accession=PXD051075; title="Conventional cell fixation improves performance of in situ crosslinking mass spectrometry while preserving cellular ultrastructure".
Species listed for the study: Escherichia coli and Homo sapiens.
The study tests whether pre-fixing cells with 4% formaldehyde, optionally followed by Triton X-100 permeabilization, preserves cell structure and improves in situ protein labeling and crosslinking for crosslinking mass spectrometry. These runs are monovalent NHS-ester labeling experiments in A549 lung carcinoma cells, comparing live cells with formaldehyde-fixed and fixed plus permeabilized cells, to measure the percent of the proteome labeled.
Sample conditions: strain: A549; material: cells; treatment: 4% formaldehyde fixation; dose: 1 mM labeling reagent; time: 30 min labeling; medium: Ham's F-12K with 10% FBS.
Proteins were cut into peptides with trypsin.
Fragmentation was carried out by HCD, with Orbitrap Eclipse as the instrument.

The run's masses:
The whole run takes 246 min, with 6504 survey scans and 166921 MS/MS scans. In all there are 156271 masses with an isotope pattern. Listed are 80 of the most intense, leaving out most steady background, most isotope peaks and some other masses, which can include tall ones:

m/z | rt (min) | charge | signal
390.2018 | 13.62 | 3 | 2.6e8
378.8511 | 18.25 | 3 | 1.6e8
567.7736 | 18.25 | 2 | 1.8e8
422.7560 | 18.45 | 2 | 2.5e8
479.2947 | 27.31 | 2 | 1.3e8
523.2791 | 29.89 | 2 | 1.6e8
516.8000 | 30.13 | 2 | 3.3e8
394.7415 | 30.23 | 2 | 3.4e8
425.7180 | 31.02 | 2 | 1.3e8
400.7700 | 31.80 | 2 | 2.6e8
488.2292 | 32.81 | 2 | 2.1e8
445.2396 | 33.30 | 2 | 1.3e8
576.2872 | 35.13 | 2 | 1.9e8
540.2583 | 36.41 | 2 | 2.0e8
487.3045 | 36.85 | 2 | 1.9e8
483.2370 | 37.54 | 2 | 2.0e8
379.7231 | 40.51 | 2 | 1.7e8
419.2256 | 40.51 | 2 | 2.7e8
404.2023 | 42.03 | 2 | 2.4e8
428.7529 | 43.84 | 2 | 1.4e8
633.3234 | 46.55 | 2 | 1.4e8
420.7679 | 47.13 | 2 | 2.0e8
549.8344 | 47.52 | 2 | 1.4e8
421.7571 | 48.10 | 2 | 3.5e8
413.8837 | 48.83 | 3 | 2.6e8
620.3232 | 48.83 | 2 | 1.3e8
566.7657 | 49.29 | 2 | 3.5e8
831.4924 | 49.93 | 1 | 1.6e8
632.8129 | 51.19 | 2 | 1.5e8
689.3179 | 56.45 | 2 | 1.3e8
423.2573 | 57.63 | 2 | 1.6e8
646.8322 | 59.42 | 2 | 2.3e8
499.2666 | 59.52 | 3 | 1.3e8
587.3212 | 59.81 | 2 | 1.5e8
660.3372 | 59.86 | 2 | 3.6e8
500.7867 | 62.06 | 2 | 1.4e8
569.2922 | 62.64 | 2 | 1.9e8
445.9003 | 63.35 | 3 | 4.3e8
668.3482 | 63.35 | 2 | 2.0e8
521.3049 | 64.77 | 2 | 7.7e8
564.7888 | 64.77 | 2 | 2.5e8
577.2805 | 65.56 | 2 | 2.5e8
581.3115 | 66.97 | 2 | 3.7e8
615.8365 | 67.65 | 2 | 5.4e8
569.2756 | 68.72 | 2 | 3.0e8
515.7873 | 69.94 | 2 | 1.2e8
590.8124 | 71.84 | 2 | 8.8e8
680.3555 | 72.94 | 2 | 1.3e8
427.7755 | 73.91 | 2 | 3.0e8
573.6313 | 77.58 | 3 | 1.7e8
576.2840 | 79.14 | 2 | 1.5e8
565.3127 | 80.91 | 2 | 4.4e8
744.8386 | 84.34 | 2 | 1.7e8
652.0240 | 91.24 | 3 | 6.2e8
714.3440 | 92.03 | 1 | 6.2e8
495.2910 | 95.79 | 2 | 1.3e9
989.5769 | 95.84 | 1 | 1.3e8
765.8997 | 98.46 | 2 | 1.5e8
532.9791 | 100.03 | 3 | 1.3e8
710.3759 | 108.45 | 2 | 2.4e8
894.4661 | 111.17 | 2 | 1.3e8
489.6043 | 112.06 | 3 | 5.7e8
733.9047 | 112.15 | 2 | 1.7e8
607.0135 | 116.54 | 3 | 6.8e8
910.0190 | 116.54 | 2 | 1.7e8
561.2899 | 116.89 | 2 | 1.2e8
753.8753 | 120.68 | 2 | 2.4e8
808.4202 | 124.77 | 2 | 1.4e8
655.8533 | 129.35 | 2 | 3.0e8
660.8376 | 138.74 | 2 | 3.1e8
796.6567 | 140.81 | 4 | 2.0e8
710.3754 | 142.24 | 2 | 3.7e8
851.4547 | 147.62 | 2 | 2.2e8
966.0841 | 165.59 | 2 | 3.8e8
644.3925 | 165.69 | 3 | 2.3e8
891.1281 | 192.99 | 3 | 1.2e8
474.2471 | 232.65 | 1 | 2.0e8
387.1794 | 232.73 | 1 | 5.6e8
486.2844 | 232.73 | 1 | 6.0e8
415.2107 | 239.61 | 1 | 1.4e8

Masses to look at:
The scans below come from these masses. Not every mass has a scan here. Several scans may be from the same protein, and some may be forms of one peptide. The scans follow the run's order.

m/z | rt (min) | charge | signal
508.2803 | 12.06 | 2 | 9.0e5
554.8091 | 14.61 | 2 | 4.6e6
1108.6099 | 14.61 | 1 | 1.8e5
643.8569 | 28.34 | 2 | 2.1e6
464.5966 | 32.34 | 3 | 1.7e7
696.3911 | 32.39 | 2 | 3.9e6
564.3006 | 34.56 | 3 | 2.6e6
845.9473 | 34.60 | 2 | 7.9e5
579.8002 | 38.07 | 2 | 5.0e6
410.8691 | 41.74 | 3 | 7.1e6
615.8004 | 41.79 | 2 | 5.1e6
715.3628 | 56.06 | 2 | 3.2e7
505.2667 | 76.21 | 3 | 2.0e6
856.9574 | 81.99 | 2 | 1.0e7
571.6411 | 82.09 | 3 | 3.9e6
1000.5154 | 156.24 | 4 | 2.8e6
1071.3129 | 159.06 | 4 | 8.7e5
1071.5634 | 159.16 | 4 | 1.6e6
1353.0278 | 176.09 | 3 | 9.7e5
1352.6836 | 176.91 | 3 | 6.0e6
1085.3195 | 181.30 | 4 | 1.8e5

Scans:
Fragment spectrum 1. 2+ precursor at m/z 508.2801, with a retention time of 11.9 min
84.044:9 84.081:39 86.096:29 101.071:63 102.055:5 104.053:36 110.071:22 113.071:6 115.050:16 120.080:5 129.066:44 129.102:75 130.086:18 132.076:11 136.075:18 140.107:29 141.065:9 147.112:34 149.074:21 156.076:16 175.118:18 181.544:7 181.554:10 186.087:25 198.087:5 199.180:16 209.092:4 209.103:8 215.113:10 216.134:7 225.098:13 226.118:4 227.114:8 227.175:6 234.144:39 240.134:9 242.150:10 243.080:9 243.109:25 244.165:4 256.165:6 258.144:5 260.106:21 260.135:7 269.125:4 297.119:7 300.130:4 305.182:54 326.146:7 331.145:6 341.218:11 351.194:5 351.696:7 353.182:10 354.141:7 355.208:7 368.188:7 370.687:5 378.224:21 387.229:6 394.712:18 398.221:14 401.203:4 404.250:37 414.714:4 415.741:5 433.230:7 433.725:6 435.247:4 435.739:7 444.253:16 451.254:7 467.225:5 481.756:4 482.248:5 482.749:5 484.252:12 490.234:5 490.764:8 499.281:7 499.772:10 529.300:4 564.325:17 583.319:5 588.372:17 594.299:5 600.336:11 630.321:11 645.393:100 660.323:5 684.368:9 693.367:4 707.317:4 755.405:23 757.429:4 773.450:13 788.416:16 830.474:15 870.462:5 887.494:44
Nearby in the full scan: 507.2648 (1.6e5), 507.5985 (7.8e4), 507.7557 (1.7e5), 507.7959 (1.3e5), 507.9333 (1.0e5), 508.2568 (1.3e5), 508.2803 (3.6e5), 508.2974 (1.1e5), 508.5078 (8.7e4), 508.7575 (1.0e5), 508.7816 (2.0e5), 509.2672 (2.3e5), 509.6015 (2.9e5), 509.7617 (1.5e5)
Assignment: GAGGQGK[Propionyl]VASK (strong, 90%)
Assigned peaks: y(6) (645.39) | y(1)-H2O (129.10) | a(2) (101.07) | y(3) (305.18) | b(2) (129.07) | y(9) (887.49) | Imm-K-NH3 (84.08) | y(2) (234.14) | y(4) (404.25) | y(1) (147.11) | b(3) (186.09) | b(4) (243.11) | y(7)-H2O^2 (378.22) | y(1)-NH3 (130.09) | y(5) (588.37) | internal-GG (115.05) | y(9)^2 (444.25) | y(8) (830.47) | y(7) (773.45) | b(4)-H2O (225.10) | internal-GK[Propionyl]V (341.22) | internal-GK[Propionyl] (242.15) | a(4) (215.11) | Imm-Q-NH3 (84.04) | internal-VAS-H2O (240.13) | y(9)-NH3^2 (435.74) | y(2)-H2O (216.13) | b(5)-NH3 (354.14) | y(7)^2 (387.23) | y(8)^2 (415.74) | internal-VAS (258.14) | y(9)-NH3 (870.46) | b(7)-H2O (594.30) | internal-GGQG (300.13) | y(9)-H2O^2 (435.25) | b(8)-H2O (693.37)

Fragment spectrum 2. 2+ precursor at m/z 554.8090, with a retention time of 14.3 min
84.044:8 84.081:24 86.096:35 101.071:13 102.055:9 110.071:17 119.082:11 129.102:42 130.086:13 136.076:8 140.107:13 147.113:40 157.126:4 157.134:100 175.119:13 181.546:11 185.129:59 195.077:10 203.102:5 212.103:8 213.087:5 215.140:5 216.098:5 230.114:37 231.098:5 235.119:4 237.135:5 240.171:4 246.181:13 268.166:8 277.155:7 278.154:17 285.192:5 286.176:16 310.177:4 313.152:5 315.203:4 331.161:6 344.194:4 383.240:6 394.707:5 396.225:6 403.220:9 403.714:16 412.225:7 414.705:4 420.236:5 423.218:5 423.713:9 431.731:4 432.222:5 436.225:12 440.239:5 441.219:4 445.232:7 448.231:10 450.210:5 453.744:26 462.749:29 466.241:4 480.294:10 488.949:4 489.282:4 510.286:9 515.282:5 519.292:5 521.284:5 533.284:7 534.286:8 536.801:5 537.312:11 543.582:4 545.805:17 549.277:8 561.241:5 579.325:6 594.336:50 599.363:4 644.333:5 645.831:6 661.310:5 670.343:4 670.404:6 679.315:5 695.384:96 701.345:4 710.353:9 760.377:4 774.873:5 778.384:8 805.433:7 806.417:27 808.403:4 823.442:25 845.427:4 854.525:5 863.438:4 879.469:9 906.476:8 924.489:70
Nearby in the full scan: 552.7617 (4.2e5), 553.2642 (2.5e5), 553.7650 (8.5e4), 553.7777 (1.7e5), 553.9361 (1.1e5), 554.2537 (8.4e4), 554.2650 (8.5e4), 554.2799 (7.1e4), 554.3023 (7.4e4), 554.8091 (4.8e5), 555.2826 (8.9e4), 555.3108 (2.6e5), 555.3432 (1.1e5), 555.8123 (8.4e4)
Assignment: ALTQTGGPHVK (very strong, 99%)
Assigned peaks: a(2) (157.13) | y(7) (695.38) | y(9) (924.49) | b(2) (185.13) | y(6) (594.34) | y(1)-H2O (129.10) | y(1) (147.11) | internal-TQ (230.11) | Imm-L/I (86.10) | y(9)^2 (462.75) | y(8)-NH3 (806.42) | y(9)-H2O^2 (453.74) | y(8) (823.44) | Imm-K-NH3 (84.08) | Imm-H (110.07) | parent-H2O^2 (545.81) | b(3) (286.18) | y(8)-NH3^2 (403.71) | y(1)-NH3 (130.09) | Imm-Q (101.07) | y(2) (246.18) | y(5) (537.31) | y(4) (480.29) | b(9)-NH3^2 (423.71) | y(10)-H2O^2 (510.29) | y(8)-H2O^2 (403.22) | internal-GGP (212.10) | Imm-Q-NH3 (84.04) | y(9)-H2O (906.48) | b(3)-H2O (268.17) | y(8)-H2O (805.43) | y(8)^2 (412.23) | b(4)-H2O (396.23) | y(3) (383.24) | internal-TQT (331.16) | internal-LT (215.14) | internal-HV (237.14) | b(9)-H2O^2 (423.22) | internal-TGGP (313.15) | b(5) (515.28) | y(10)^2 (519.29) | internal-TGG (216.10) | b(9)^2 (432.22) | internal-PH (235.12) | b(9) (863.44) | b(9)-H2O (845.43)

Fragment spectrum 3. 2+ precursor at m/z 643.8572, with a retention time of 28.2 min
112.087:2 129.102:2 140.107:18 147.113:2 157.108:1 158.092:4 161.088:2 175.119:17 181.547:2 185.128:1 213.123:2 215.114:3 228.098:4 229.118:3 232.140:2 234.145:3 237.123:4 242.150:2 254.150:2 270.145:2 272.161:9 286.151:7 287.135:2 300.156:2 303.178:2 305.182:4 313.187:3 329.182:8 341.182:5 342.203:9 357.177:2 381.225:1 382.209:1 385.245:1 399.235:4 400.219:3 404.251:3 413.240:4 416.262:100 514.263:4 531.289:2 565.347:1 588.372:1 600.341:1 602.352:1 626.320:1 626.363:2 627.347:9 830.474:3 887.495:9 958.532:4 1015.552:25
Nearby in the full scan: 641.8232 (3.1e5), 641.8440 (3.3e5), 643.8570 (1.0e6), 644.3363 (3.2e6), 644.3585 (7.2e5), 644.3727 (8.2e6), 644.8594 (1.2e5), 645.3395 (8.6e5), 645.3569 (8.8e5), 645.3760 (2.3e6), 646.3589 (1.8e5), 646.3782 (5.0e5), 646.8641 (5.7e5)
Compared with scan 1, the neutral mass is about 271.15 Da heavier. Shared peaks include that scan's y(1), y(2), y(3), y(4), y(5), y(8) and y(9). Moved by the same mass: scan 1's b(2) to 400.22 (b(4) here), b(4) to 514.26 (b(6) here).
Assignment: SK[Propionyl]GAGGQGK[Propionyl]VASK (strong, 90%)
Assigned peaks: y(11) (1015.55) | b(2) (272.16) | y(9) (887.50) | b(3) (329.18) | y(10) (958.53) | b(6) (514.26) | y(3) (305.18) | internal-K[Propionyl]GA (313.19) | b(4) (400.22) | y(8) (830.47) | y(4) (404.25) | y(2) (234.15) | y(1)-H2O (129.10) | b(2)-H2O (254.15) | y(1) (147.11) | y(12)^2 (600.34) | y(5) (588.37) | b(4)-H2O (382.21)

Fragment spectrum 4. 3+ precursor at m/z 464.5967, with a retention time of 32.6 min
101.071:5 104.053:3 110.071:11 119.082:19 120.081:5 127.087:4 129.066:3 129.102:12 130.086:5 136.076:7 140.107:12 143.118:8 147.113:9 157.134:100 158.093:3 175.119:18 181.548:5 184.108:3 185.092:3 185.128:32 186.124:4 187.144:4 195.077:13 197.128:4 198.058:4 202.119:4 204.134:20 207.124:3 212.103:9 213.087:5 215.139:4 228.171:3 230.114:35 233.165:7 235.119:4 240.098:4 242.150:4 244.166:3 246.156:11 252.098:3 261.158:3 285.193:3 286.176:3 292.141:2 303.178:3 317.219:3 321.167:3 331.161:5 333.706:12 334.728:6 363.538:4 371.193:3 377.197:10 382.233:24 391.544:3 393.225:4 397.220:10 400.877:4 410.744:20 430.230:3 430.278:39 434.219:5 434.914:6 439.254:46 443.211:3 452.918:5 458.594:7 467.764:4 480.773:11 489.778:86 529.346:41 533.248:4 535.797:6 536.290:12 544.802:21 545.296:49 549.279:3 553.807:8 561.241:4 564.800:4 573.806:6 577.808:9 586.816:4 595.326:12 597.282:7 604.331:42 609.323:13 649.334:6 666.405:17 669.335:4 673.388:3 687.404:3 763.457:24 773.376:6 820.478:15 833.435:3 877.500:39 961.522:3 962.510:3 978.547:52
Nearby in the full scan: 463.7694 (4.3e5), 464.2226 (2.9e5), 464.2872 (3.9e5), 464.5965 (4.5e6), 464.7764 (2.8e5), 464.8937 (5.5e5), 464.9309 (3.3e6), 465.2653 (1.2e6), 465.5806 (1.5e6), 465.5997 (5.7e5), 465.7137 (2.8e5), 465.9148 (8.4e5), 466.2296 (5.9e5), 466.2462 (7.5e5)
Relative to scan 2, this peptide measures about 283.16 Da heavier. The peaks in common include scan 2's b(2) and b(3). Moved by the same mass: that scan's y(1) to 430.28 (y(3) here), y(2) to 529.35 (y(4) here), y(3) to 666.41 (y(5) here), y(4) to 763.46 (y(6) here), y(5) to 820.48 (y(7) here).
Assignment: ALTQTGGPHVK[Propionyl]AR (strong, 90%)
Assigned peaks: a(2) (157.13) | y(9)^2 (489.78) | y(9) (978.55) | y(10)-NH3^2 (545.30) | y(8)^2 (439.25) | y(11)^2 (604.33) | y(4) (529.35) | y(3) (430.28) | y(8) (877.50) | internal-TQ (230.11) | b(2) (185.13) | y(6) (763.46) | y(6)^2 (382.23) | y(10)-H2O^2 (544.80) | y(7)^2 (410.74) | y(1) (175.12) | y(5) (666.41) | y(7) (820.48) | y(5)^2 (333.71) | y(11)-H2O^2 (595.33) | y(9)-H2O^2 (480.77) | y(2) (246.16) | Imm-H (110.07) | internal-GGP (212.10) | y(10)^2 (553.81) | parent-H2O^3 (458.59) | internal-TQT (331.16) | Imm-Q (101.07) | internal-LT (215.14) | internal-PH (235.12) | internal-LT-CO (187.14) | internal-LT-H2O (197.13) | internal-TQ-CO (202.12) | b(3) (286.18) | y(9)-NH3 (961.52) | b(10) (962.51) | y(1)-NH3 (158.09) | internal-PH-CO (207.12) | internal-GPH (292.14)

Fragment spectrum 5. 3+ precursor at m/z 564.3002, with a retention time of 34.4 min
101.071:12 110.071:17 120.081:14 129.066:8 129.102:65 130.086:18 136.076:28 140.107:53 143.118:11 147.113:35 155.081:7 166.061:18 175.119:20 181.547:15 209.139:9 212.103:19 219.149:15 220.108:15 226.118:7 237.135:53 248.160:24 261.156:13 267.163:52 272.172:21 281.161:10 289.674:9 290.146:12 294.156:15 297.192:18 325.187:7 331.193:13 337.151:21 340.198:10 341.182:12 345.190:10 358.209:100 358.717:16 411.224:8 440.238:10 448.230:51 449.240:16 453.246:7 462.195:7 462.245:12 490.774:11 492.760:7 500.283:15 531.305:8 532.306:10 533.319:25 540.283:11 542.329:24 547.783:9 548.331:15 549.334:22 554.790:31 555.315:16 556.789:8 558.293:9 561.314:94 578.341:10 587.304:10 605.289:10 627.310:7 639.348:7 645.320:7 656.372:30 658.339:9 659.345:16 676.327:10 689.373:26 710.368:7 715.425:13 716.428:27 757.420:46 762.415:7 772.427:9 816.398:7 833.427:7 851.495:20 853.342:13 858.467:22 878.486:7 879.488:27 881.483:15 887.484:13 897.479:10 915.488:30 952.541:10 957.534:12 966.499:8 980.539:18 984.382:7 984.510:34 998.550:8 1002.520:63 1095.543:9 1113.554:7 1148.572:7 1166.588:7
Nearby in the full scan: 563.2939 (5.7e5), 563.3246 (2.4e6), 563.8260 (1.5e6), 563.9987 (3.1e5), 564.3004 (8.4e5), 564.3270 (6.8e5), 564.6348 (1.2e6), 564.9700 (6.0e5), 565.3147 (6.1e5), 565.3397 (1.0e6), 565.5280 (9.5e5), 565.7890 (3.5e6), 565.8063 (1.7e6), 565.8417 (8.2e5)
Assignment: VHGPGIQSGTTNK[Propionyl]PNK (strong, 90%)
Assigned peaks: y(3) (358.21) | b(6) (561.31) | y(1)-H2O (129.10) | y(9) (1002.52) | b(2) (237.14) | b(5) (448.23) | y(6) (757.42) | y(1) (147.11) | y(9)-H2O (984.51) | y(5) (656.37) | y(8) (915.49) | b(7) (689.37) | a(6) (533.32) | y(4) (542.33) | y(7) (858.47) | internal-PN (212.10) | y(1)-NH3 (130.09) | Imm-H (110.07) | y(8)-H2O^2 (449.24) | b(3) (294.16) | y(2) (261.16) | Imm-Q (101.07) | y(3)-NH3 (341.18) | y(8)-H2O (897.48) | b(6)^2 (281.16) | b(7)^2 (345.19) | y(3)-H2O (340.20) | b(13)-H2O^2 (658.34) | a(2) (209.14) | parent-H2O^3 (558.29) | y(10)-H2O^2 (556.79) | y(5)-NH3 (639.35) | internal-GPGI (325.19) | b(9) (833.43) | y(10)-NH3 (1113.55) | internal-GP (155.08) | b(9)-NH3 (816.40) | y(9)-H2O^2 (492.76)

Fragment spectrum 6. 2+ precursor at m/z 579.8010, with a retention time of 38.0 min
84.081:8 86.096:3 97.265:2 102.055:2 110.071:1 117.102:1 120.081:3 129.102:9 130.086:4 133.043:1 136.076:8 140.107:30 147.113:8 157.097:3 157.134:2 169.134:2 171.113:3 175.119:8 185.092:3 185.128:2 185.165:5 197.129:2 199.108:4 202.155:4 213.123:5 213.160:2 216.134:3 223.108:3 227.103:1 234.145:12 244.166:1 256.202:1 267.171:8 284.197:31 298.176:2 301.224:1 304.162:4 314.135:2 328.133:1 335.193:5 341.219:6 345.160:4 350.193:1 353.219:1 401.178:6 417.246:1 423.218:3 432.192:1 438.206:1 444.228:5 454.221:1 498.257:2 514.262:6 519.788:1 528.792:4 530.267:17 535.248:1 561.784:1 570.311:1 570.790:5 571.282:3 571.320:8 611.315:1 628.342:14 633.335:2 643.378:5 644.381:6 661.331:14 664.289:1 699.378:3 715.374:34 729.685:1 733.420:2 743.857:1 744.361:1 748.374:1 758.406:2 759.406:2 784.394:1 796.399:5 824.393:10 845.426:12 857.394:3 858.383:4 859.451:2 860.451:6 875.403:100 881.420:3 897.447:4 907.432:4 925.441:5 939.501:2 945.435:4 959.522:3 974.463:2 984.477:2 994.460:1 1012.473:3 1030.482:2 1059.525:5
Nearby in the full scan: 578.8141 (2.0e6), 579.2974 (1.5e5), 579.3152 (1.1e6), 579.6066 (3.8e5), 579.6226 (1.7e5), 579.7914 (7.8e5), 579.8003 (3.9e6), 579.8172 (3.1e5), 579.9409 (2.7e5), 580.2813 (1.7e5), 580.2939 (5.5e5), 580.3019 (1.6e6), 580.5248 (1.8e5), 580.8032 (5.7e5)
Assignment: VK[Propionyl]C[Carbamidomethyl]SGPGLER (strong, 90%)
Assigned peaks: y(8) (875.40) | y(7) (715.37) | b(2) (284.20) | y(9)^2 (530.27) | y(6) (628.34) | y(1) (175.12) | y(5) (571.32) | b(2)-NH3 (267.17) | b(3) (444.23) | parent-H2O^2 (570.79) | y(9) (1059.53) | y(2) (304.16) | y(8)-NH3 (858.38) | internal-K[Propionyl]C[Carbamidomethyl] (345.16) | internal-GL (171.11) | Imm-L/I (86.10) | parent-NH3^2 (571.28) | y(8)-H2O (857.39) | b(9) (984.48) | Imm-E (102.06) | internal-K[Propionyl]C[Carbamidomethyl]S (432.19) | y(8)^2 (438.21) | Imm-C(cam) (133.04) | a(2) (256.20) | y(6)-NH3 (611.32) | y(3) (417.25)

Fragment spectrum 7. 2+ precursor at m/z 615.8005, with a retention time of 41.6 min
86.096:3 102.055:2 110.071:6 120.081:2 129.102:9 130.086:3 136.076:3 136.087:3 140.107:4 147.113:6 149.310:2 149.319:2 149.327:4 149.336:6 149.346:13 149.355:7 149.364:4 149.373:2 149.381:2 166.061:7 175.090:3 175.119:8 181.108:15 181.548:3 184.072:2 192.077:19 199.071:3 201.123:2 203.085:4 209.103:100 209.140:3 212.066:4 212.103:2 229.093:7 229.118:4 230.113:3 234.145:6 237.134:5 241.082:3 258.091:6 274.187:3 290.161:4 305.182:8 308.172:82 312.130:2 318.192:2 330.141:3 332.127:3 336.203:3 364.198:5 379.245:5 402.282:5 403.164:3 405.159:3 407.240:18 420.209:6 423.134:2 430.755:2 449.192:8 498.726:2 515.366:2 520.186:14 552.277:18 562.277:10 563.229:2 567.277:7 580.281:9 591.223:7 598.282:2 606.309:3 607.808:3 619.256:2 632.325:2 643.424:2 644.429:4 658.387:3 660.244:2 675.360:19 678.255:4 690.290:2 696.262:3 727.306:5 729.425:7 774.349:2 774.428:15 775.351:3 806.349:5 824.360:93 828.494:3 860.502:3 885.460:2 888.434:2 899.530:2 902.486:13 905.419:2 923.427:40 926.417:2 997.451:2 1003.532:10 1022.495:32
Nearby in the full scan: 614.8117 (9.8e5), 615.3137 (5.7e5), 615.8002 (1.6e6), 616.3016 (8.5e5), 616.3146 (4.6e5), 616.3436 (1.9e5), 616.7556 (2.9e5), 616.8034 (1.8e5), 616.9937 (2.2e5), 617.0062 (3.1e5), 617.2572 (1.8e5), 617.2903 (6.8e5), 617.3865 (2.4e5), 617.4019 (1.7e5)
Assignment: AHVVPC[Carbamidomethyl]FDASK (very strong, 99%)
Assigned peaks: b(2) (209.10) | y(7) (824.36) | b(3) (308.17) | y(8) (923.43) | y(9) (1022.50) | b(4) (407.24) | a(2) (181.11) | internal-PC[Carbamidomethyl]FD (520.19) | y(10)^2 (580.28) | y(1)-H2O (129.10) | y(3) (305.18) | internal-PC[Carbamidomethyl]FDA (591.22) | y(5) (567.28) | Imm-H (110.07) | y(4) (420.21) | internal-PC[Carbamidomethyl] (258.09) | y(2) (234.15) | y(1) (147.11) | a(4) (379.25) | internal-HV (237.13) | y(6) (727.31) | y(7)-H2O (806.35) | b(3)-H2O (290.16) | internal-PC[Carbamidomethyl]FDAS (678.26) | internal-HV-CO (209.14) | internal-PC[Carbamidomethyl]F (405.16) | y(1)-NH3 (130.09) | internal-HVV (336.20) | internal-C[Carbamidomethyl]FD (423.13) | y(8)-H2O (905.42) | b(8) (926.42) | b(9) (997.45) | Imm-F (120.08)
Likely co-fragmented peptide: NNTQVLINC[Carbamidomethyl]R, charge 2, m/z 616.31; its peaks: y(1) (175.12) | b(2) (229.09) | b(3) (330.14) | y(3) (449.19) | y(4) (562.28) | y(5) (675.36) | y(6) (774.43) | y(7) (902.49) | y(8) (1003.53)

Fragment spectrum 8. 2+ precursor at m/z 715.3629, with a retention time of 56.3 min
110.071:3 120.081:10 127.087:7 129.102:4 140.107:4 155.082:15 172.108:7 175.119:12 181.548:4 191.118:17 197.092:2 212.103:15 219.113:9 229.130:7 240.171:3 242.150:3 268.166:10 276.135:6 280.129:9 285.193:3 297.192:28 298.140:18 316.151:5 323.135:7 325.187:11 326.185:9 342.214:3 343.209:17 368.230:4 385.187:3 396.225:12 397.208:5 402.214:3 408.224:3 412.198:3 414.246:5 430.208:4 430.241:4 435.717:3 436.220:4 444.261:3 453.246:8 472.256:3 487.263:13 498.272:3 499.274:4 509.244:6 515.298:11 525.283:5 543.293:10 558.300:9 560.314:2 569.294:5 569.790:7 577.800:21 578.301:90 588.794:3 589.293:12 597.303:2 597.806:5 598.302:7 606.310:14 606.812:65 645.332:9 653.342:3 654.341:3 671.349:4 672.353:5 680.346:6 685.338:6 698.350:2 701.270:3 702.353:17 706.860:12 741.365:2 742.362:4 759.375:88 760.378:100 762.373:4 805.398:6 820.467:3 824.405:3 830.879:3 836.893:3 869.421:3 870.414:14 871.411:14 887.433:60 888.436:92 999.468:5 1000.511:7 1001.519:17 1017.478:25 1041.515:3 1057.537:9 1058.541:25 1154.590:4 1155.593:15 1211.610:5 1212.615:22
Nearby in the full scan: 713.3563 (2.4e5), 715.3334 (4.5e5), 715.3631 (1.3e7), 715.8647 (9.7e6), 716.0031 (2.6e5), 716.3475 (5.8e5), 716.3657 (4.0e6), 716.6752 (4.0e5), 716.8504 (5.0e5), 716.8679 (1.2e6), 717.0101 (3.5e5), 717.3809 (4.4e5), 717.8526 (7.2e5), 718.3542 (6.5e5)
Assignment: AFGPGLQGGSAGSPAR (very strong, 99%)
Assigned peaks: y(9) (759.38) | y(10) (887.43) | y(13)^2 (577.80) | a(2) (191.12) | y(8) (702.35) | y(3) (343.21) | internal-GPG (212.10) | y(10)-NH3 13C (871.41) | y(14)^2 (606.31) | y(10)-NH3 (870.41) | y(5) (487.26) | internal-PGLQ (396.23) | y(1) (175.12) | a(6) (515.30) | internal-GPGL (325.19) | b(6) (543.29) | internal-PGL (268.17) | Imm-F (120.08) | y(12) (1057.54) | y(6) (558.30) | b(2) (219.11) | y(3)-NH3 (326.19) | y(7) (645.33) | internal-PGLQG (453.25) | y(2)-NH3 (229.13) | y(11) (1000.51) | b(3) (276.14) | b(6)-H2O (525.28) | y(14) (1211.61) | y(4) (430.24) | b(7) (671.35) | y(13) (1154.59) | b(5) (430.21) | y(10)-H2O (869.42) | b(5)-H2O (412.20) | b(7)-H2O (653.34) | a(5) (402.21) | y(14)-H2O^2 (597.30) | y(9)-H2O (741.37)

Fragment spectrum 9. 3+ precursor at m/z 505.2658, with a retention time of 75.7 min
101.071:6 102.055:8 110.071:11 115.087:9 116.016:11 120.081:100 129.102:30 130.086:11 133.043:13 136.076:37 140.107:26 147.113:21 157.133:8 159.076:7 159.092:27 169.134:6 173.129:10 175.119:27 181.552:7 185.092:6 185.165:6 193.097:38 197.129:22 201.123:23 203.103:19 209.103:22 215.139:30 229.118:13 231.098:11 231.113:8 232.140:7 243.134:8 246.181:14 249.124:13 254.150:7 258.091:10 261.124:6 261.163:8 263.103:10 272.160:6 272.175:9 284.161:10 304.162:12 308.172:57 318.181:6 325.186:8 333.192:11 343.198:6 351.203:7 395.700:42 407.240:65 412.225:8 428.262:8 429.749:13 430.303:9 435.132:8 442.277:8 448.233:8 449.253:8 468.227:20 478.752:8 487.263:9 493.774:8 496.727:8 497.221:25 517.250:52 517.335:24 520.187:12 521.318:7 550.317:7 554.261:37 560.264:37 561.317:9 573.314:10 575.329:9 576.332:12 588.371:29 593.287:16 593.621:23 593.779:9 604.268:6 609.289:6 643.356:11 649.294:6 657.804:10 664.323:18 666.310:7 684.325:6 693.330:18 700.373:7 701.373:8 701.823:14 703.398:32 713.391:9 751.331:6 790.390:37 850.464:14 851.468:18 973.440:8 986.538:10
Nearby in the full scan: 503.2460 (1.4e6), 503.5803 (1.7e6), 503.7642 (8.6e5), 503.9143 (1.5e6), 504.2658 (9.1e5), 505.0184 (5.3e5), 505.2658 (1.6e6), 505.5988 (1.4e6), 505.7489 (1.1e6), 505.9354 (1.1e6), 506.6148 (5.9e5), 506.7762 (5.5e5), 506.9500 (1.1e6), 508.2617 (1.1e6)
Against scan 7, this peptide measures about 283.19 Da heavier. The peaks in common include scan 7's b(2), b(3), b(4) and y(1). Moved by the same mass: scan 7's y(2) to 517.34 (y(4) here), y(3) to 588.37 (y(5) here), y(4) to 703.40 (y(6) here), y(5) to 850.46 (y(7) here).
Assignment: AHVVPC[Carbamidomethyl]FDASK[Propionyl]VK (strong, 90%)
Assigned peaks: Imm-F (120.08) | b(4) (407.24) | b(3) (308.17) | y(6) (703.40) | y(1)-H2O (129.10) | y(5) (588.37) | y(4) (517.34) | b(2) (209.10) | y(1) (147.11) | b(6) (664.32) | y(2) (246.18) | y(7) (850.46) | Imm-C(cam) (133.04) | internal-PC[Carbamidomethyl]FD (520.19) | Imm-H (110.07) | y(1)-NH3 (130.09) | y(3) (430.30) | y(6)-H2O^2 (343.20)

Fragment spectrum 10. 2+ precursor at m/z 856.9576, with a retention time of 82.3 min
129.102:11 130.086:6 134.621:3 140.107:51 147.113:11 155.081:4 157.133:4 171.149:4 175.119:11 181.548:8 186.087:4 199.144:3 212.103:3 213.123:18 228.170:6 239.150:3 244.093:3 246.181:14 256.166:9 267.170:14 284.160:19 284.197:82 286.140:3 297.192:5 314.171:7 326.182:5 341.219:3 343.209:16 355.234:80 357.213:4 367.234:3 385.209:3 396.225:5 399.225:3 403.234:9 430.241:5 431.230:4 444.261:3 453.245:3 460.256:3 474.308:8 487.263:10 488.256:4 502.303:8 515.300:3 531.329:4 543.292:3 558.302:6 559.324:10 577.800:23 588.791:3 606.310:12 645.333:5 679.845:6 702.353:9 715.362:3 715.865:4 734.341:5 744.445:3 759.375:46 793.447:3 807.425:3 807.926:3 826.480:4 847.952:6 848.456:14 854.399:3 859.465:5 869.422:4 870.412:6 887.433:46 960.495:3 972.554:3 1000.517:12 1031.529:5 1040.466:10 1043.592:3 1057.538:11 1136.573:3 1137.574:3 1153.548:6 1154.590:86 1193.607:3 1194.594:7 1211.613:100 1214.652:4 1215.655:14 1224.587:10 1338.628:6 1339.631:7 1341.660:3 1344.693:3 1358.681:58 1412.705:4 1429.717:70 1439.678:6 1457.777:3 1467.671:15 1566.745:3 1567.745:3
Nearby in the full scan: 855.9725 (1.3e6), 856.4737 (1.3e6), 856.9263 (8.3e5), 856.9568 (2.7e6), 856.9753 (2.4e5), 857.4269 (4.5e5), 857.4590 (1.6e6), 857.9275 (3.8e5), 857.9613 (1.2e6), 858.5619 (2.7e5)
Relative to scan 8, the neutral mass is about 283.19 Da heavier. Recurring here: scan 8's y(9), y(10), y(11), y(12), y(13), y(13)^2, y(14) and y(14)^2. Moved by the same mass: scan 8's b(2) to 502.30 (b(4) here), b(3) to 559.32 (b(5) here), b(6) to 826.48 (b(8) here).
Assignment: VK[Propionyl]AFGPGLQGGSAGSPAR (strong, 90%)
Assigned peaks: y(14) (1211.61) | y(13) (1154.59) | b(2) (284.20) | b(3) (355.23) | y(16) (1429.72) | y(15) (1358.68) | y(10) (887.43) | y(9) (759.38) | y(13)^2 (577.80) | y(3) (343.21) | b(2)-NH3 (267.17) | y(14)^2 (606.31) | y(11) (1000.52) | y(12) (1057.54) | y(1) (175.12) | y(5) (487.26) | b(5) (559.32) | internal-K[Propionyl]A (256.17) | internal-K[Propionyl]AF (403.23) | y(8) (702.35) | b(4) (502.30) | a(4) (474.31) | y(14)-NH3 (1194.59) | y(10)-NH3 (870.41) | internal-K[Propionyl]A-CO (228.17) | y(15)^2 (679.85) | parent-H2O^2 (847.95) | y(6) (558.30) | y(7) (645.33) | y(4) (430.24) | y(3)-NH3 (326.18) | internal-PGLQ (396.23) | internal-QG (186.09) | a(5) (531.33) | b(8) (826.48) | internal-GP (155.08) | y(16)^2 13C (715.87) | y(10)-H2O (869.42) | internal-K[Propionyl]AFG (460.26) | y(17)^2 13C (807.93) | internal-PGLQG (453.25) | y(13)-NH3 (1137.57) | y(16)^2 (715.36) | y(14)-H2O (1193.61) | y(15)-NH3 (1341.66) | y(17)^2 (807.43) | y(13)-H2O (1136.57) | internal-GPG (212.10)

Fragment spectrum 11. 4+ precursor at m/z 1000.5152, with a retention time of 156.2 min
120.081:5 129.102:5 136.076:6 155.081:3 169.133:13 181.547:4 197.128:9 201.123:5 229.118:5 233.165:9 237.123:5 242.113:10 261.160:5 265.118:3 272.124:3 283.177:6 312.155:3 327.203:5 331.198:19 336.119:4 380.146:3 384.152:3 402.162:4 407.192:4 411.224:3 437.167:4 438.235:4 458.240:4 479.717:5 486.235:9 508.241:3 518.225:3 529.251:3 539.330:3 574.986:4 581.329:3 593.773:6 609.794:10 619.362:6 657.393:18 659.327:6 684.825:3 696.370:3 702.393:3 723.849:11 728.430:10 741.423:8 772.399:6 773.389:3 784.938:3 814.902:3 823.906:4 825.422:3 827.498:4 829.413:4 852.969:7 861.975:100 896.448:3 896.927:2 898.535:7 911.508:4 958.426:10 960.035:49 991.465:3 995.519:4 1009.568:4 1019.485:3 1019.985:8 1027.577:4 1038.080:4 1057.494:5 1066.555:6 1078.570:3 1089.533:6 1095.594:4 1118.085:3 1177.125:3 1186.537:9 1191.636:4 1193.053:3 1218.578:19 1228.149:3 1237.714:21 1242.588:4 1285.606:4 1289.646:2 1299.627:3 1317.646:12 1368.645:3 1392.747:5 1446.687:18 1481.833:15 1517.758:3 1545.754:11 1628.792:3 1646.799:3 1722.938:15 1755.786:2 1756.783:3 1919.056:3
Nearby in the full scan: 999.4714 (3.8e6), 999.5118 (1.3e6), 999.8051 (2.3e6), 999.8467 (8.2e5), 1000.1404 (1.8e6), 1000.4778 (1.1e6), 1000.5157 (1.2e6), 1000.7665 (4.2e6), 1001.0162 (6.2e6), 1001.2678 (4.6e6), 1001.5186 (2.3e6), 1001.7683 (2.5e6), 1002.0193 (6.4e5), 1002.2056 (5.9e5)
Assignment: FLPREEGPYEVEVTYDGVPVPGSPFPLEAVAPTKPSK (very strong, 99%)
Assigned peaks: y(17)^2 (861.98) | y(19)^2 (960.04) | y(12) (1237.71) | b(10) (1218.58) | y(3) (331.20) | y(6) (657.39) | b(12) (1446.69) | y(14) (1481.83) | y(17) (1722.94) | internal-VP-CO (169.13) | b(11) (1317.65) | b(13) (1545.75) | b(12)^2 (723.85) | y(7) (728.43) | b(10)^2 (609.79) | internal-PGS (242.11) | a(2) (233.17) | internal-VP (197.13) | internal-PGSPF (486.24) | y(14)^2 (741.42) | y(17)-H2O^2 (852.97) | y(9) (898.54) | b(9) (1089.53) | b(6) (772.40) | y(12)^2 (619.36) | b(11)^2 (659.33) | Imm-Y (136.08) | internal-TY-CO (237.12) | internal-EV (229.12) | internal-PTK (327.20) | Imm-F (120.08) | y(1)-H2O (129.10) | b(2) (261.16) | internal-VT (201.12) | b(14)^2 (823.91) | y(10) (1027.58) | y(8) (827.50) | y(17)^3 (574.99) | y(22)^2 (1095.59) | internal-PVPGS (438.24) | internal-YDG (336.12) | y(21)^2 (1038.08) | y(20)^2 (1009.57) | y(18)^2 (911.51) | internal-TYDG (437.17) | b(7) (829.41) | b(14) (1646.80) | b(11)-H2O (1299.63) | internal-DGV (272.12) | b(14)-H2O^2 (814.90) | y(23)^2 (1177.13) | b(17)^2 (991.47) | b(13)^2 (773.39) | y(15)^2 (784.94) | b(14)-H2O (1628.79) | internal-TYD (380.15) | internal-TY (265.12) | internal-PLEA (411.22) | y(19) (1919.06) | internal-GP (155.08) | a(13) (1517.76) | internal-PLEAVA (581.33) | b(15)-NH3^2 (896.93) | a(11) (1289.65)

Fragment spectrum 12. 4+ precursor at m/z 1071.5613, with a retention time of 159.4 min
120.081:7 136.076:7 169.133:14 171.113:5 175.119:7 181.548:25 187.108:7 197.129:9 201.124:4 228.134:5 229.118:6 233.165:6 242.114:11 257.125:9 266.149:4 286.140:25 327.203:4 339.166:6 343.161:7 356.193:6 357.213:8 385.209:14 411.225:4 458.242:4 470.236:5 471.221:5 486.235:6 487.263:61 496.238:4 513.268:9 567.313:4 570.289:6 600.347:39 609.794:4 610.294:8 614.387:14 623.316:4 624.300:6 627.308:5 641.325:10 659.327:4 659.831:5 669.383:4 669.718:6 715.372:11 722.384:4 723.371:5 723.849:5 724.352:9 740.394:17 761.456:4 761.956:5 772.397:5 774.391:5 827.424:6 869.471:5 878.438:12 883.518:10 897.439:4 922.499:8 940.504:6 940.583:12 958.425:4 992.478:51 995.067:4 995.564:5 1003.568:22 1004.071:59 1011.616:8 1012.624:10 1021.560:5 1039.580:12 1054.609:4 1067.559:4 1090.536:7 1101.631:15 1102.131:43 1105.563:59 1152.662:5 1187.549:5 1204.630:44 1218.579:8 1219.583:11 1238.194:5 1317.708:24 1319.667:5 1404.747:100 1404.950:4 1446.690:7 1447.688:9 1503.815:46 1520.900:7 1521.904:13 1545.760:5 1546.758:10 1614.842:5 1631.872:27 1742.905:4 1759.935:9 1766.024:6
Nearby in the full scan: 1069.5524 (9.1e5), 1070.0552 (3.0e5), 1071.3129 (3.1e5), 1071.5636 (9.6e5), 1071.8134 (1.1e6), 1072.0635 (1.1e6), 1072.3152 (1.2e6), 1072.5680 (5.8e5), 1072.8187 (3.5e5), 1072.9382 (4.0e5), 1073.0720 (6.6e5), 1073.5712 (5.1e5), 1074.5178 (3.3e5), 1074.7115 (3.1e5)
Assignment: FLPREEGPYEVEVTYDGVPVPGSPFPLEAVAPTKPSKVK[Carbamidomethyl] (very weak, 15%); alternatively FLPREEGPYEVEVTYDGVPVPGSPFPLEAVAPTK[Carbamidomethyl]PSKVK (very weak, 10%); alternatively FLPREEGPYEVEVTYDGVPVPGSPFPLEAVAPTKPSK[Carbamidomethyl]VK (very weak, 10%); alternatively anything else (moderate, 65%)
Localization is not certain.
Assigned peaks for the leading candidate: y(19)^2 (1004.07) | y(21)^2 (1102.13) | y(14) (1521.90) | b(10) 13C (1219.58) | y(16)^2 (883.52) | y(9) (1012.62) | b(12) 13C (1447.69) | b(10) (1218.58) | y(1)-NH3 (187.11) | Imm-F (120.08) | Imm-Y (136.08) | b(12) (1446.69) | a(2) (233.17) | y(19)^3 (669.72) | y(16) (1766.02) | y(19)-NH3^2 (995.56) | b(13) (1545.76) | b(12)^2 (723.85) | b(6) (772.40) | b(11)^2 13C (659.83) | y(14)^2 13C (761.96) | b(10)^2 (609.79) | y(14)^2 (761.46) | b(11)^2 (659.33) | y(19)-H2O^2 (995.07)

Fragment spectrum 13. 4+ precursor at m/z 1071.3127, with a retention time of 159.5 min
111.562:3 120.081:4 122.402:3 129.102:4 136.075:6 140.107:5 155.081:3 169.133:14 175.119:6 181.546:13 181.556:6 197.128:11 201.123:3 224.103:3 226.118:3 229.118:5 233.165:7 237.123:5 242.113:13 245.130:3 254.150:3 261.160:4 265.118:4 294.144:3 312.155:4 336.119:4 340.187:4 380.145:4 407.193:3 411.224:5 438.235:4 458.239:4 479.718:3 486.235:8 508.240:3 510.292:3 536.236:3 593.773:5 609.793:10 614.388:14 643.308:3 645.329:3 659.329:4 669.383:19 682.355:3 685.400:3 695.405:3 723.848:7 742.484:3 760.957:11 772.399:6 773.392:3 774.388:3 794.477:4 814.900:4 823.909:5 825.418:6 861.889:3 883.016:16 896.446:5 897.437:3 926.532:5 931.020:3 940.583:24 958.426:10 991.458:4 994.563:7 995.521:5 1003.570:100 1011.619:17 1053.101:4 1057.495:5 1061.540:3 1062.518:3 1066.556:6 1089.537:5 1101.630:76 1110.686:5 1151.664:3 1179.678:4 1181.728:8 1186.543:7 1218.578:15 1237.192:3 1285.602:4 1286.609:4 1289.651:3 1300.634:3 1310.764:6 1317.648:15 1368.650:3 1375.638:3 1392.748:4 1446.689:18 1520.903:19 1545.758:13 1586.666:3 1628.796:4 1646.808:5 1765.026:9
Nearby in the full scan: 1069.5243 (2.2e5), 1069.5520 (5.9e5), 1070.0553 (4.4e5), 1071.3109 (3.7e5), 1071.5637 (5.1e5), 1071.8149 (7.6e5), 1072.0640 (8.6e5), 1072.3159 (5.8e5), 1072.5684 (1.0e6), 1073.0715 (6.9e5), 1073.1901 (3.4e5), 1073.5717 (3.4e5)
Against scan 11, this peptide measures about 283.19 Da heavier. Recurring here: scan 11's b(11), b(11)^2, b(12), b(12)^2, b(13), b(14), b(14)^2 and b(17)^2. Moved by the same mass: that scan's y(3) to 614.39 (y(5) here), y(6) to 940.58 (y(8) here), y(7) to 1011.62 (y(9) here), y(8) to 1110.69 (y(10) here), y(9) to 1181.73 (y(11) here).
Assignment: FLPREEGPYEVEVTYDGVPVPGSPFPLEAVAPTKPSK[Propionyl]VK (moderate, 80%); alternatively anything else (very weak, 20%)
Assigned peaks: y(19)^2 (1003.57) | y(21)^2 (1101.63) | y(8) (940.58) | y(14) (1520.90) | y(19)^3 (669.38) | b(12) (1446.69) | y(9) (1011.62) | y(16)^2 (883.02) | b(11) (1317.65) | b(10) (1218.58) | y(5) (614.39) | internal-VP-CO (169.13) | b(13) (1545.76) | internal-PGS (242.11) | y(14)^2 (760.96) | internal-VP (197.13) | b(10)^2 (609.79) | y(16) (1765.03) | internal-PGSPF (486.24) | y(11) (1181.73) | a(2) (233.17) | b(12)^2 (723.85) | y(19)-H2O^2 (994.56) | b(6) (772.40) | y(12) (1310.76) | Imm-Y (136.08) | internal-EV (229.12) | y(10) (1110.69) | y(17)^2 (926.53) | b(14) (1646.81) | b(9) (1089.54) | internal-TY-CO (237.12) | b(14)^2 (823.91) | internal-PLEA (411.22) | Imm-F (120.08) | internal-PVPGS (438.24) | internal-YDG (336.12) | y(23)^2 (1179.68) | b(14)-H2O^2 (814.90) | b(14)-H2O (1628.80) | y(20)^2 (1053.10) | y(1)-H2O (129.10) | internal-PLE (340.19) | internal-TYD (380.15) | b(17)^2 (991.46) | internal-TY (265.12) | b(2) (261.16) | b(11)^2 (659.33) | internal-VT (201.12) | y(24)^2 (1237.19) | y(6) (742.48) | internal-GP (155.08) | internal-PTKPSK[Propionyl] (695.41) | internal-PLEAV (510.29) | internal-PF (245.13) | internal-GVP (254.15) | a(9) (1061.54) | internal-PGS-H2O (224.10) | a(11) (1289.65)

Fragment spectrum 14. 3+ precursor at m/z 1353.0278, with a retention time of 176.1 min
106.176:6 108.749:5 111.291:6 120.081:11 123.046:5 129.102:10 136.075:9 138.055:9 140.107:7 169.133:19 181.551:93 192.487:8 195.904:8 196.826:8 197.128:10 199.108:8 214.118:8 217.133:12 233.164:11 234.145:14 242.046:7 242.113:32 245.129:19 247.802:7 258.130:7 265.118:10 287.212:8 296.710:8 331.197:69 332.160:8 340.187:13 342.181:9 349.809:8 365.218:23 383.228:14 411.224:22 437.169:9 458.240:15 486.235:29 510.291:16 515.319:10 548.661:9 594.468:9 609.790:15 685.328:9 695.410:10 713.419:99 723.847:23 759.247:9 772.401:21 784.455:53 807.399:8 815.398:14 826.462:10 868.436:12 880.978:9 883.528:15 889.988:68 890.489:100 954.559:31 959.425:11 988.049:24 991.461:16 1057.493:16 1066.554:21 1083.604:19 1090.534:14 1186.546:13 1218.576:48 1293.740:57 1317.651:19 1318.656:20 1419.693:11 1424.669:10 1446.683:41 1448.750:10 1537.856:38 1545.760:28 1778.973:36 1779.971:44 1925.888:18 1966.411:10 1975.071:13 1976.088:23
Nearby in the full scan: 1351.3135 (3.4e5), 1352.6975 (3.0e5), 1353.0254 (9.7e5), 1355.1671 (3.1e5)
Assignment: FLPREEGPYEVEVTYDGVPVPGSPFPLEAVAPTK[Propionyl]PSK selected as M+2 (strong, 90%)
Assigned peaks: y(17)^2 13C (890.49) | y(6) (713.42) | y(3) (331.20) | y(17)^2 (889.99) | y(12) (1293.74) | y(7) (784.46) | b(10) (1218.58) | y(17) 13C (1779.97) | b(12) (1446.68) | y(14) (1537.86) | y(17) (1778.97) | internal-PGS (242.11) | y(9) (954.56) | internal-PGSPF (486.24) | b(13) (1545.76) | y(19)^2 (988.05) | y(19) 13C (1976.09) | b(12)^2 (723.85) | internal-PTK[Propionyl]-H2O (365.22) | internal-PLEA (411.22) | b(6) (772.40) | b(11) 13C (1318.66) | b(11) (1317.65) | internal-PF (245.13) | internal-VP-CO (169.13) | y(10) (1083.60) | internal-PLEAV (510.29) | b(17)^2 (991.46) | b(10)^2 (609.79) | y(8) (883.53) | internal-PTK[Propionyl] (383.23) | b(14)-NH3^2 (815.40) | y(2) (234.15) | y(19) (1975.07) | internal-PLE (340.19) | internal-PF-CO (217.13) | Imm-F (120.08) | a(2) (233.16) | internal-TY (265.12) | y(6)-H2O (695.41) | y(4) (515.32) | internal-VP (197.13) | y(1)-H2O (129.10) | y(17)-H2O^2 (880.98) | internal-TYDG (437.17) | Imm-Y (136.08) | internal-PFP (342.18) | internal-SPF (332.16) | internal-PT (199.11)

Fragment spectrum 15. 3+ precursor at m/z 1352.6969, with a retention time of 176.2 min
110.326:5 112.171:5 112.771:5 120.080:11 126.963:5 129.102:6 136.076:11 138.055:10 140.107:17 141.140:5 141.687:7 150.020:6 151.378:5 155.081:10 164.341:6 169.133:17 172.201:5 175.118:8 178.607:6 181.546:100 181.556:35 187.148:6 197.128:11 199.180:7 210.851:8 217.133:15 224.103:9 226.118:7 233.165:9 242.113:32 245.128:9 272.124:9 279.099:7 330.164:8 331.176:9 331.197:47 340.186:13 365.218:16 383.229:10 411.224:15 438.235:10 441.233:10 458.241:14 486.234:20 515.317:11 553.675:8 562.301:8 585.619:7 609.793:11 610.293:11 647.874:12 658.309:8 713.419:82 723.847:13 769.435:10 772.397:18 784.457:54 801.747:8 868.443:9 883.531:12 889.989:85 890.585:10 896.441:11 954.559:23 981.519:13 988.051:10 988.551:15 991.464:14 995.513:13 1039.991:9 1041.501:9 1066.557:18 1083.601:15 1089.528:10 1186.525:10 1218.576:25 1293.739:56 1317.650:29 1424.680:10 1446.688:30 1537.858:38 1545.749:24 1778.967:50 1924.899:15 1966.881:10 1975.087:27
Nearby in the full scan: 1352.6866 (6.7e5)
Assignment: FLPREEGPYEVEVTYDGVPVPGSPFPLEAVAPTK[Propionyl]PSK selected as M+1 (strong, 90%)
Assigned peaks: y(17)^2 (889.99) | y(6) (713.42) | y(12) (1293.74) | y(7) (784.46) | y(17) (1778.97) | y(3) (331.20) | y(14) (1537.86) | internal-PGS (242.11) | b(12) (1446.69) | b(11) (1317.65) | y(19) (1975.09) | b(10) (1218.58) | b(13) (1545.75) | y(9) (954.56) | internal-PGSPF (486.23) | b(6) (772.40) | internal-VP-CO (169.13) | internal-PTK[Propionyl]-H2O (365.22) | y(19)^2 13C (988.55) | b(16) (1924.90) | y(10) (1083.60) | internal-PLEA (411.22) | internal-PF-CO (217.13) | b(17)^2 (991.46) | internal-PLE (340.19) | b(12)^2 (723.85) | y(8) (883.53) | b(10)^2 13C (610.29) | b(10)^2 (609.79) | y(4) (515.32) | internal-VP (197.13) | b(15)-H2O^2 (896.44) | Imm-F (120.08) | Imm-Y (136.08) | internal-PVPGS (438.24) | y(14)^2 (769.44) | internal-PTK[Propionyl] (383.23) | y(19)^2 (988.05) | internal-GP (155.08) | b(9) (1089.53) | a(2) (233.17) | internal-DGV (272.12) | internal-PF (245.13) | internal-PGS-H2O (224.10) | internal-EVT (330.16) | internal-YD (279.10) | y(1)-H2O (129.10)

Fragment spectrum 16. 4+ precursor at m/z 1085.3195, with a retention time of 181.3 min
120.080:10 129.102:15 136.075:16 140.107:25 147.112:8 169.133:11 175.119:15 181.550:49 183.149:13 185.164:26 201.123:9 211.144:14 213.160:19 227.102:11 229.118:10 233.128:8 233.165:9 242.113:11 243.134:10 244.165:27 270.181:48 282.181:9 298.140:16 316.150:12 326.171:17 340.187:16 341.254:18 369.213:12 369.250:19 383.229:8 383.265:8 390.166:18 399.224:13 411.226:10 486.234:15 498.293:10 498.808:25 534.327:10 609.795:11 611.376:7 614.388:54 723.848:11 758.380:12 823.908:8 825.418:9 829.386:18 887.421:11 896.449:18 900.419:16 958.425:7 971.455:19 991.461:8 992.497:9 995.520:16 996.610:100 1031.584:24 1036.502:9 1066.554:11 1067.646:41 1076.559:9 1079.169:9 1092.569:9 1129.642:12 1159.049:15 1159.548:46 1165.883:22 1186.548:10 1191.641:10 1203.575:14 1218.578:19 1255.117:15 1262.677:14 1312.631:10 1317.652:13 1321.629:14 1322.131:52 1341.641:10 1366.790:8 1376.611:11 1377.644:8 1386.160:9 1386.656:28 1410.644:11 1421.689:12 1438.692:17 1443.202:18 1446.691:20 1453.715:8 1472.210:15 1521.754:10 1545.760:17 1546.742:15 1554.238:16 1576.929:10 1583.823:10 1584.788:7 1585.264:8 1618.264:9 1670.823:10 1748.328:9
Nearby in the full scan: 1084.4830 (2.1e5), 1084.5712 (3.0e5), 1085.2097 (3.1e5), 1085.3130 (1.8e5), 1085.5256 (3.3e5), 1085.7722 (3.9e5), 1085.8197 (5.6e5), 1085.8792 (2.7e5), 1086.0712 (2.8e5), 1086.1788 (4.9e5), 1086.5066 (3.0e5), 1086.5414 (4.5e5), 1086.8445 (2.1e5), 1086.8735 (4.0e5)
Assignment: FLPREEGPYEVEVTYDGVPVPGSPFPLEAVAPTK[Propionyl]PSK[Propionyl]VK (weak, 40%); alternatively anything else (weak, 60%)
Assigned peaks: y(8) (996.61) | y(5) (614.39) | y(9) (1067.65) | y(8)^2 (498.81) | y(19)^2 (1031.58) | b(12) (1446.69) | b(10) (1218.58) | internal-PYE (390.17) | b(13) (1545.76) | internal-PLE (340.19) | Imm-Y (136.08) | y(1)-H2O (129.10) | internal-PGSPF (486.23) | b(11) (1317.65) | internal-K[Propionyl]PS (369.21) | b(26)-NH3^2 (1421.69) | y(21)^2 (1129.64) | b(10)^2 (609.80) | internal-PGS (242.11) | b(12)^2 (723.85) | Imm-F (120.08) | y(9)^2 (534.33) | y(14) (1576.93) | internal-PLEA (411.23) | a(2) (233.17) | y(12) (1366.79) | b(17)^2 (991.46) | b(14)^2 (823.91) | y(1) (147.11) | internal-PTK[Propionyl] (383.23)

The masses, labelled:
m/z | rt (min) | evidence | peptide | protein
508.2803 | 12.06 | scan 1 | GAGGQGK[Propionyl]VASK | FLNA
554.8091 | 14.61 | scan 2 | ALTQTGGPHVK | FLNA
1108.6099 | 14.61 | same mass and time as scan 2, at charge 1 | ALTQTGGPHVK | FLNA
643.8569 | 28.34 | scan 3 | SK[Propionyl]GAGGQGK[Propionyl]VASK | FLNA
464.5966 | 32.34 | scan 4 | ALTQTGGPHVK[Propionyl]AR | FLNA
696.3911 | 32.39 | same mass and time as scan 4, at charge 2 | ALTQTGGPHVK[Propionyl]AR | FLNA
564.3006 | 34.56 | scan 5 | VHGPGIQSGTTNK[Propionyl]PNK | FLNA
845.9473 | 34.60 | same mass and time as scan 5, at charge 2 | VHGPGIQSGTTNK[Propionyl]PNK | FLNA
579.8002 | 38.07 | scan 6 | VK[Propionyl]C[Carbamidomethyl]SGPGLER | FLNA
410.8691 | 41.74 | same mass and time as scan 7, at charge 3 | AHVVPC[Carbamidomethyl]FDASK | FLNA
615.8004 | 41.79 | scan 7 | AHVVPC[Carbamidomethyl]FDASK | FLNA
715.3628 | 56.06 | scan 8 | AFGPGLQGGSAGSPAR | FLNA
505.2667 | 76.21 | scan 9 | AHVVPC[Carbamidomethyl]FDASK[Propionyl]VK | FLNA
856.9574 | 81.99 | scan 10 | VK[Propionyl]AFGPGLQGGSAGSPAR | FLNA
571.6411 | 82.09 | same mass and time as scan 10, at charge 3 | VK[Propionyl]AFGPGLQGGSAGSPAR | FLNA
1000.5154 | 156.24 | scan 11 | FLPREEGPYEVEVTYDGVPVPGSPFPLEAVAPTKPSK | FLNA
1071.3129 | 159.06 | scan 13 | FLPREEGPYEVEVTYDGVPVPGSPFPLEAVAPTKPSK[Propionyl]VK (uncertain) | FLNA, if the peptide is right
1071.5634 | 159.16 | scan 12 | FLPREEGPYEVEVTYDGVPVPGSPFPLEAVAPTKPSKVK[Carbamidomethyl] (only a guess) | FLNA, if the peptide is right
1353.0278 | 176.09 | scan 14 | FLPREEGPYEVEVTYDGVPVPGSPFPLEAVAPTK[Propionyl]PSK selected as M+2 | FLNA
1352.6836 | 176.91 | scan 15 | FLPREEGPYEVEVTYDGVPVPGSPFPLEAVAPTK[Propionyl]PSK selected as M+1 | FLNA
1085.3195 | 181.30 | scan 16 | FLPREEGPYEVEVTYDGVPVPGSPFPLEAVAPTK[Propionyl]PSK[Propionyl]VK (only a guess) | FLNA, if the peptide is right

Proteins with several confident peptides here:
- Scans 1, 2, 3, 4, 5, 6, 7, 8, 9, 10, 11, 14 and 15: 11 peptides of Filamin-A (FLNA, P21333). These scans cover residues 995-1007, 1033-1087, 1152-1172, 1284-1296 and 1360-1375 of its 2647 residues. Scans 12, 13 and 16 may belong here too.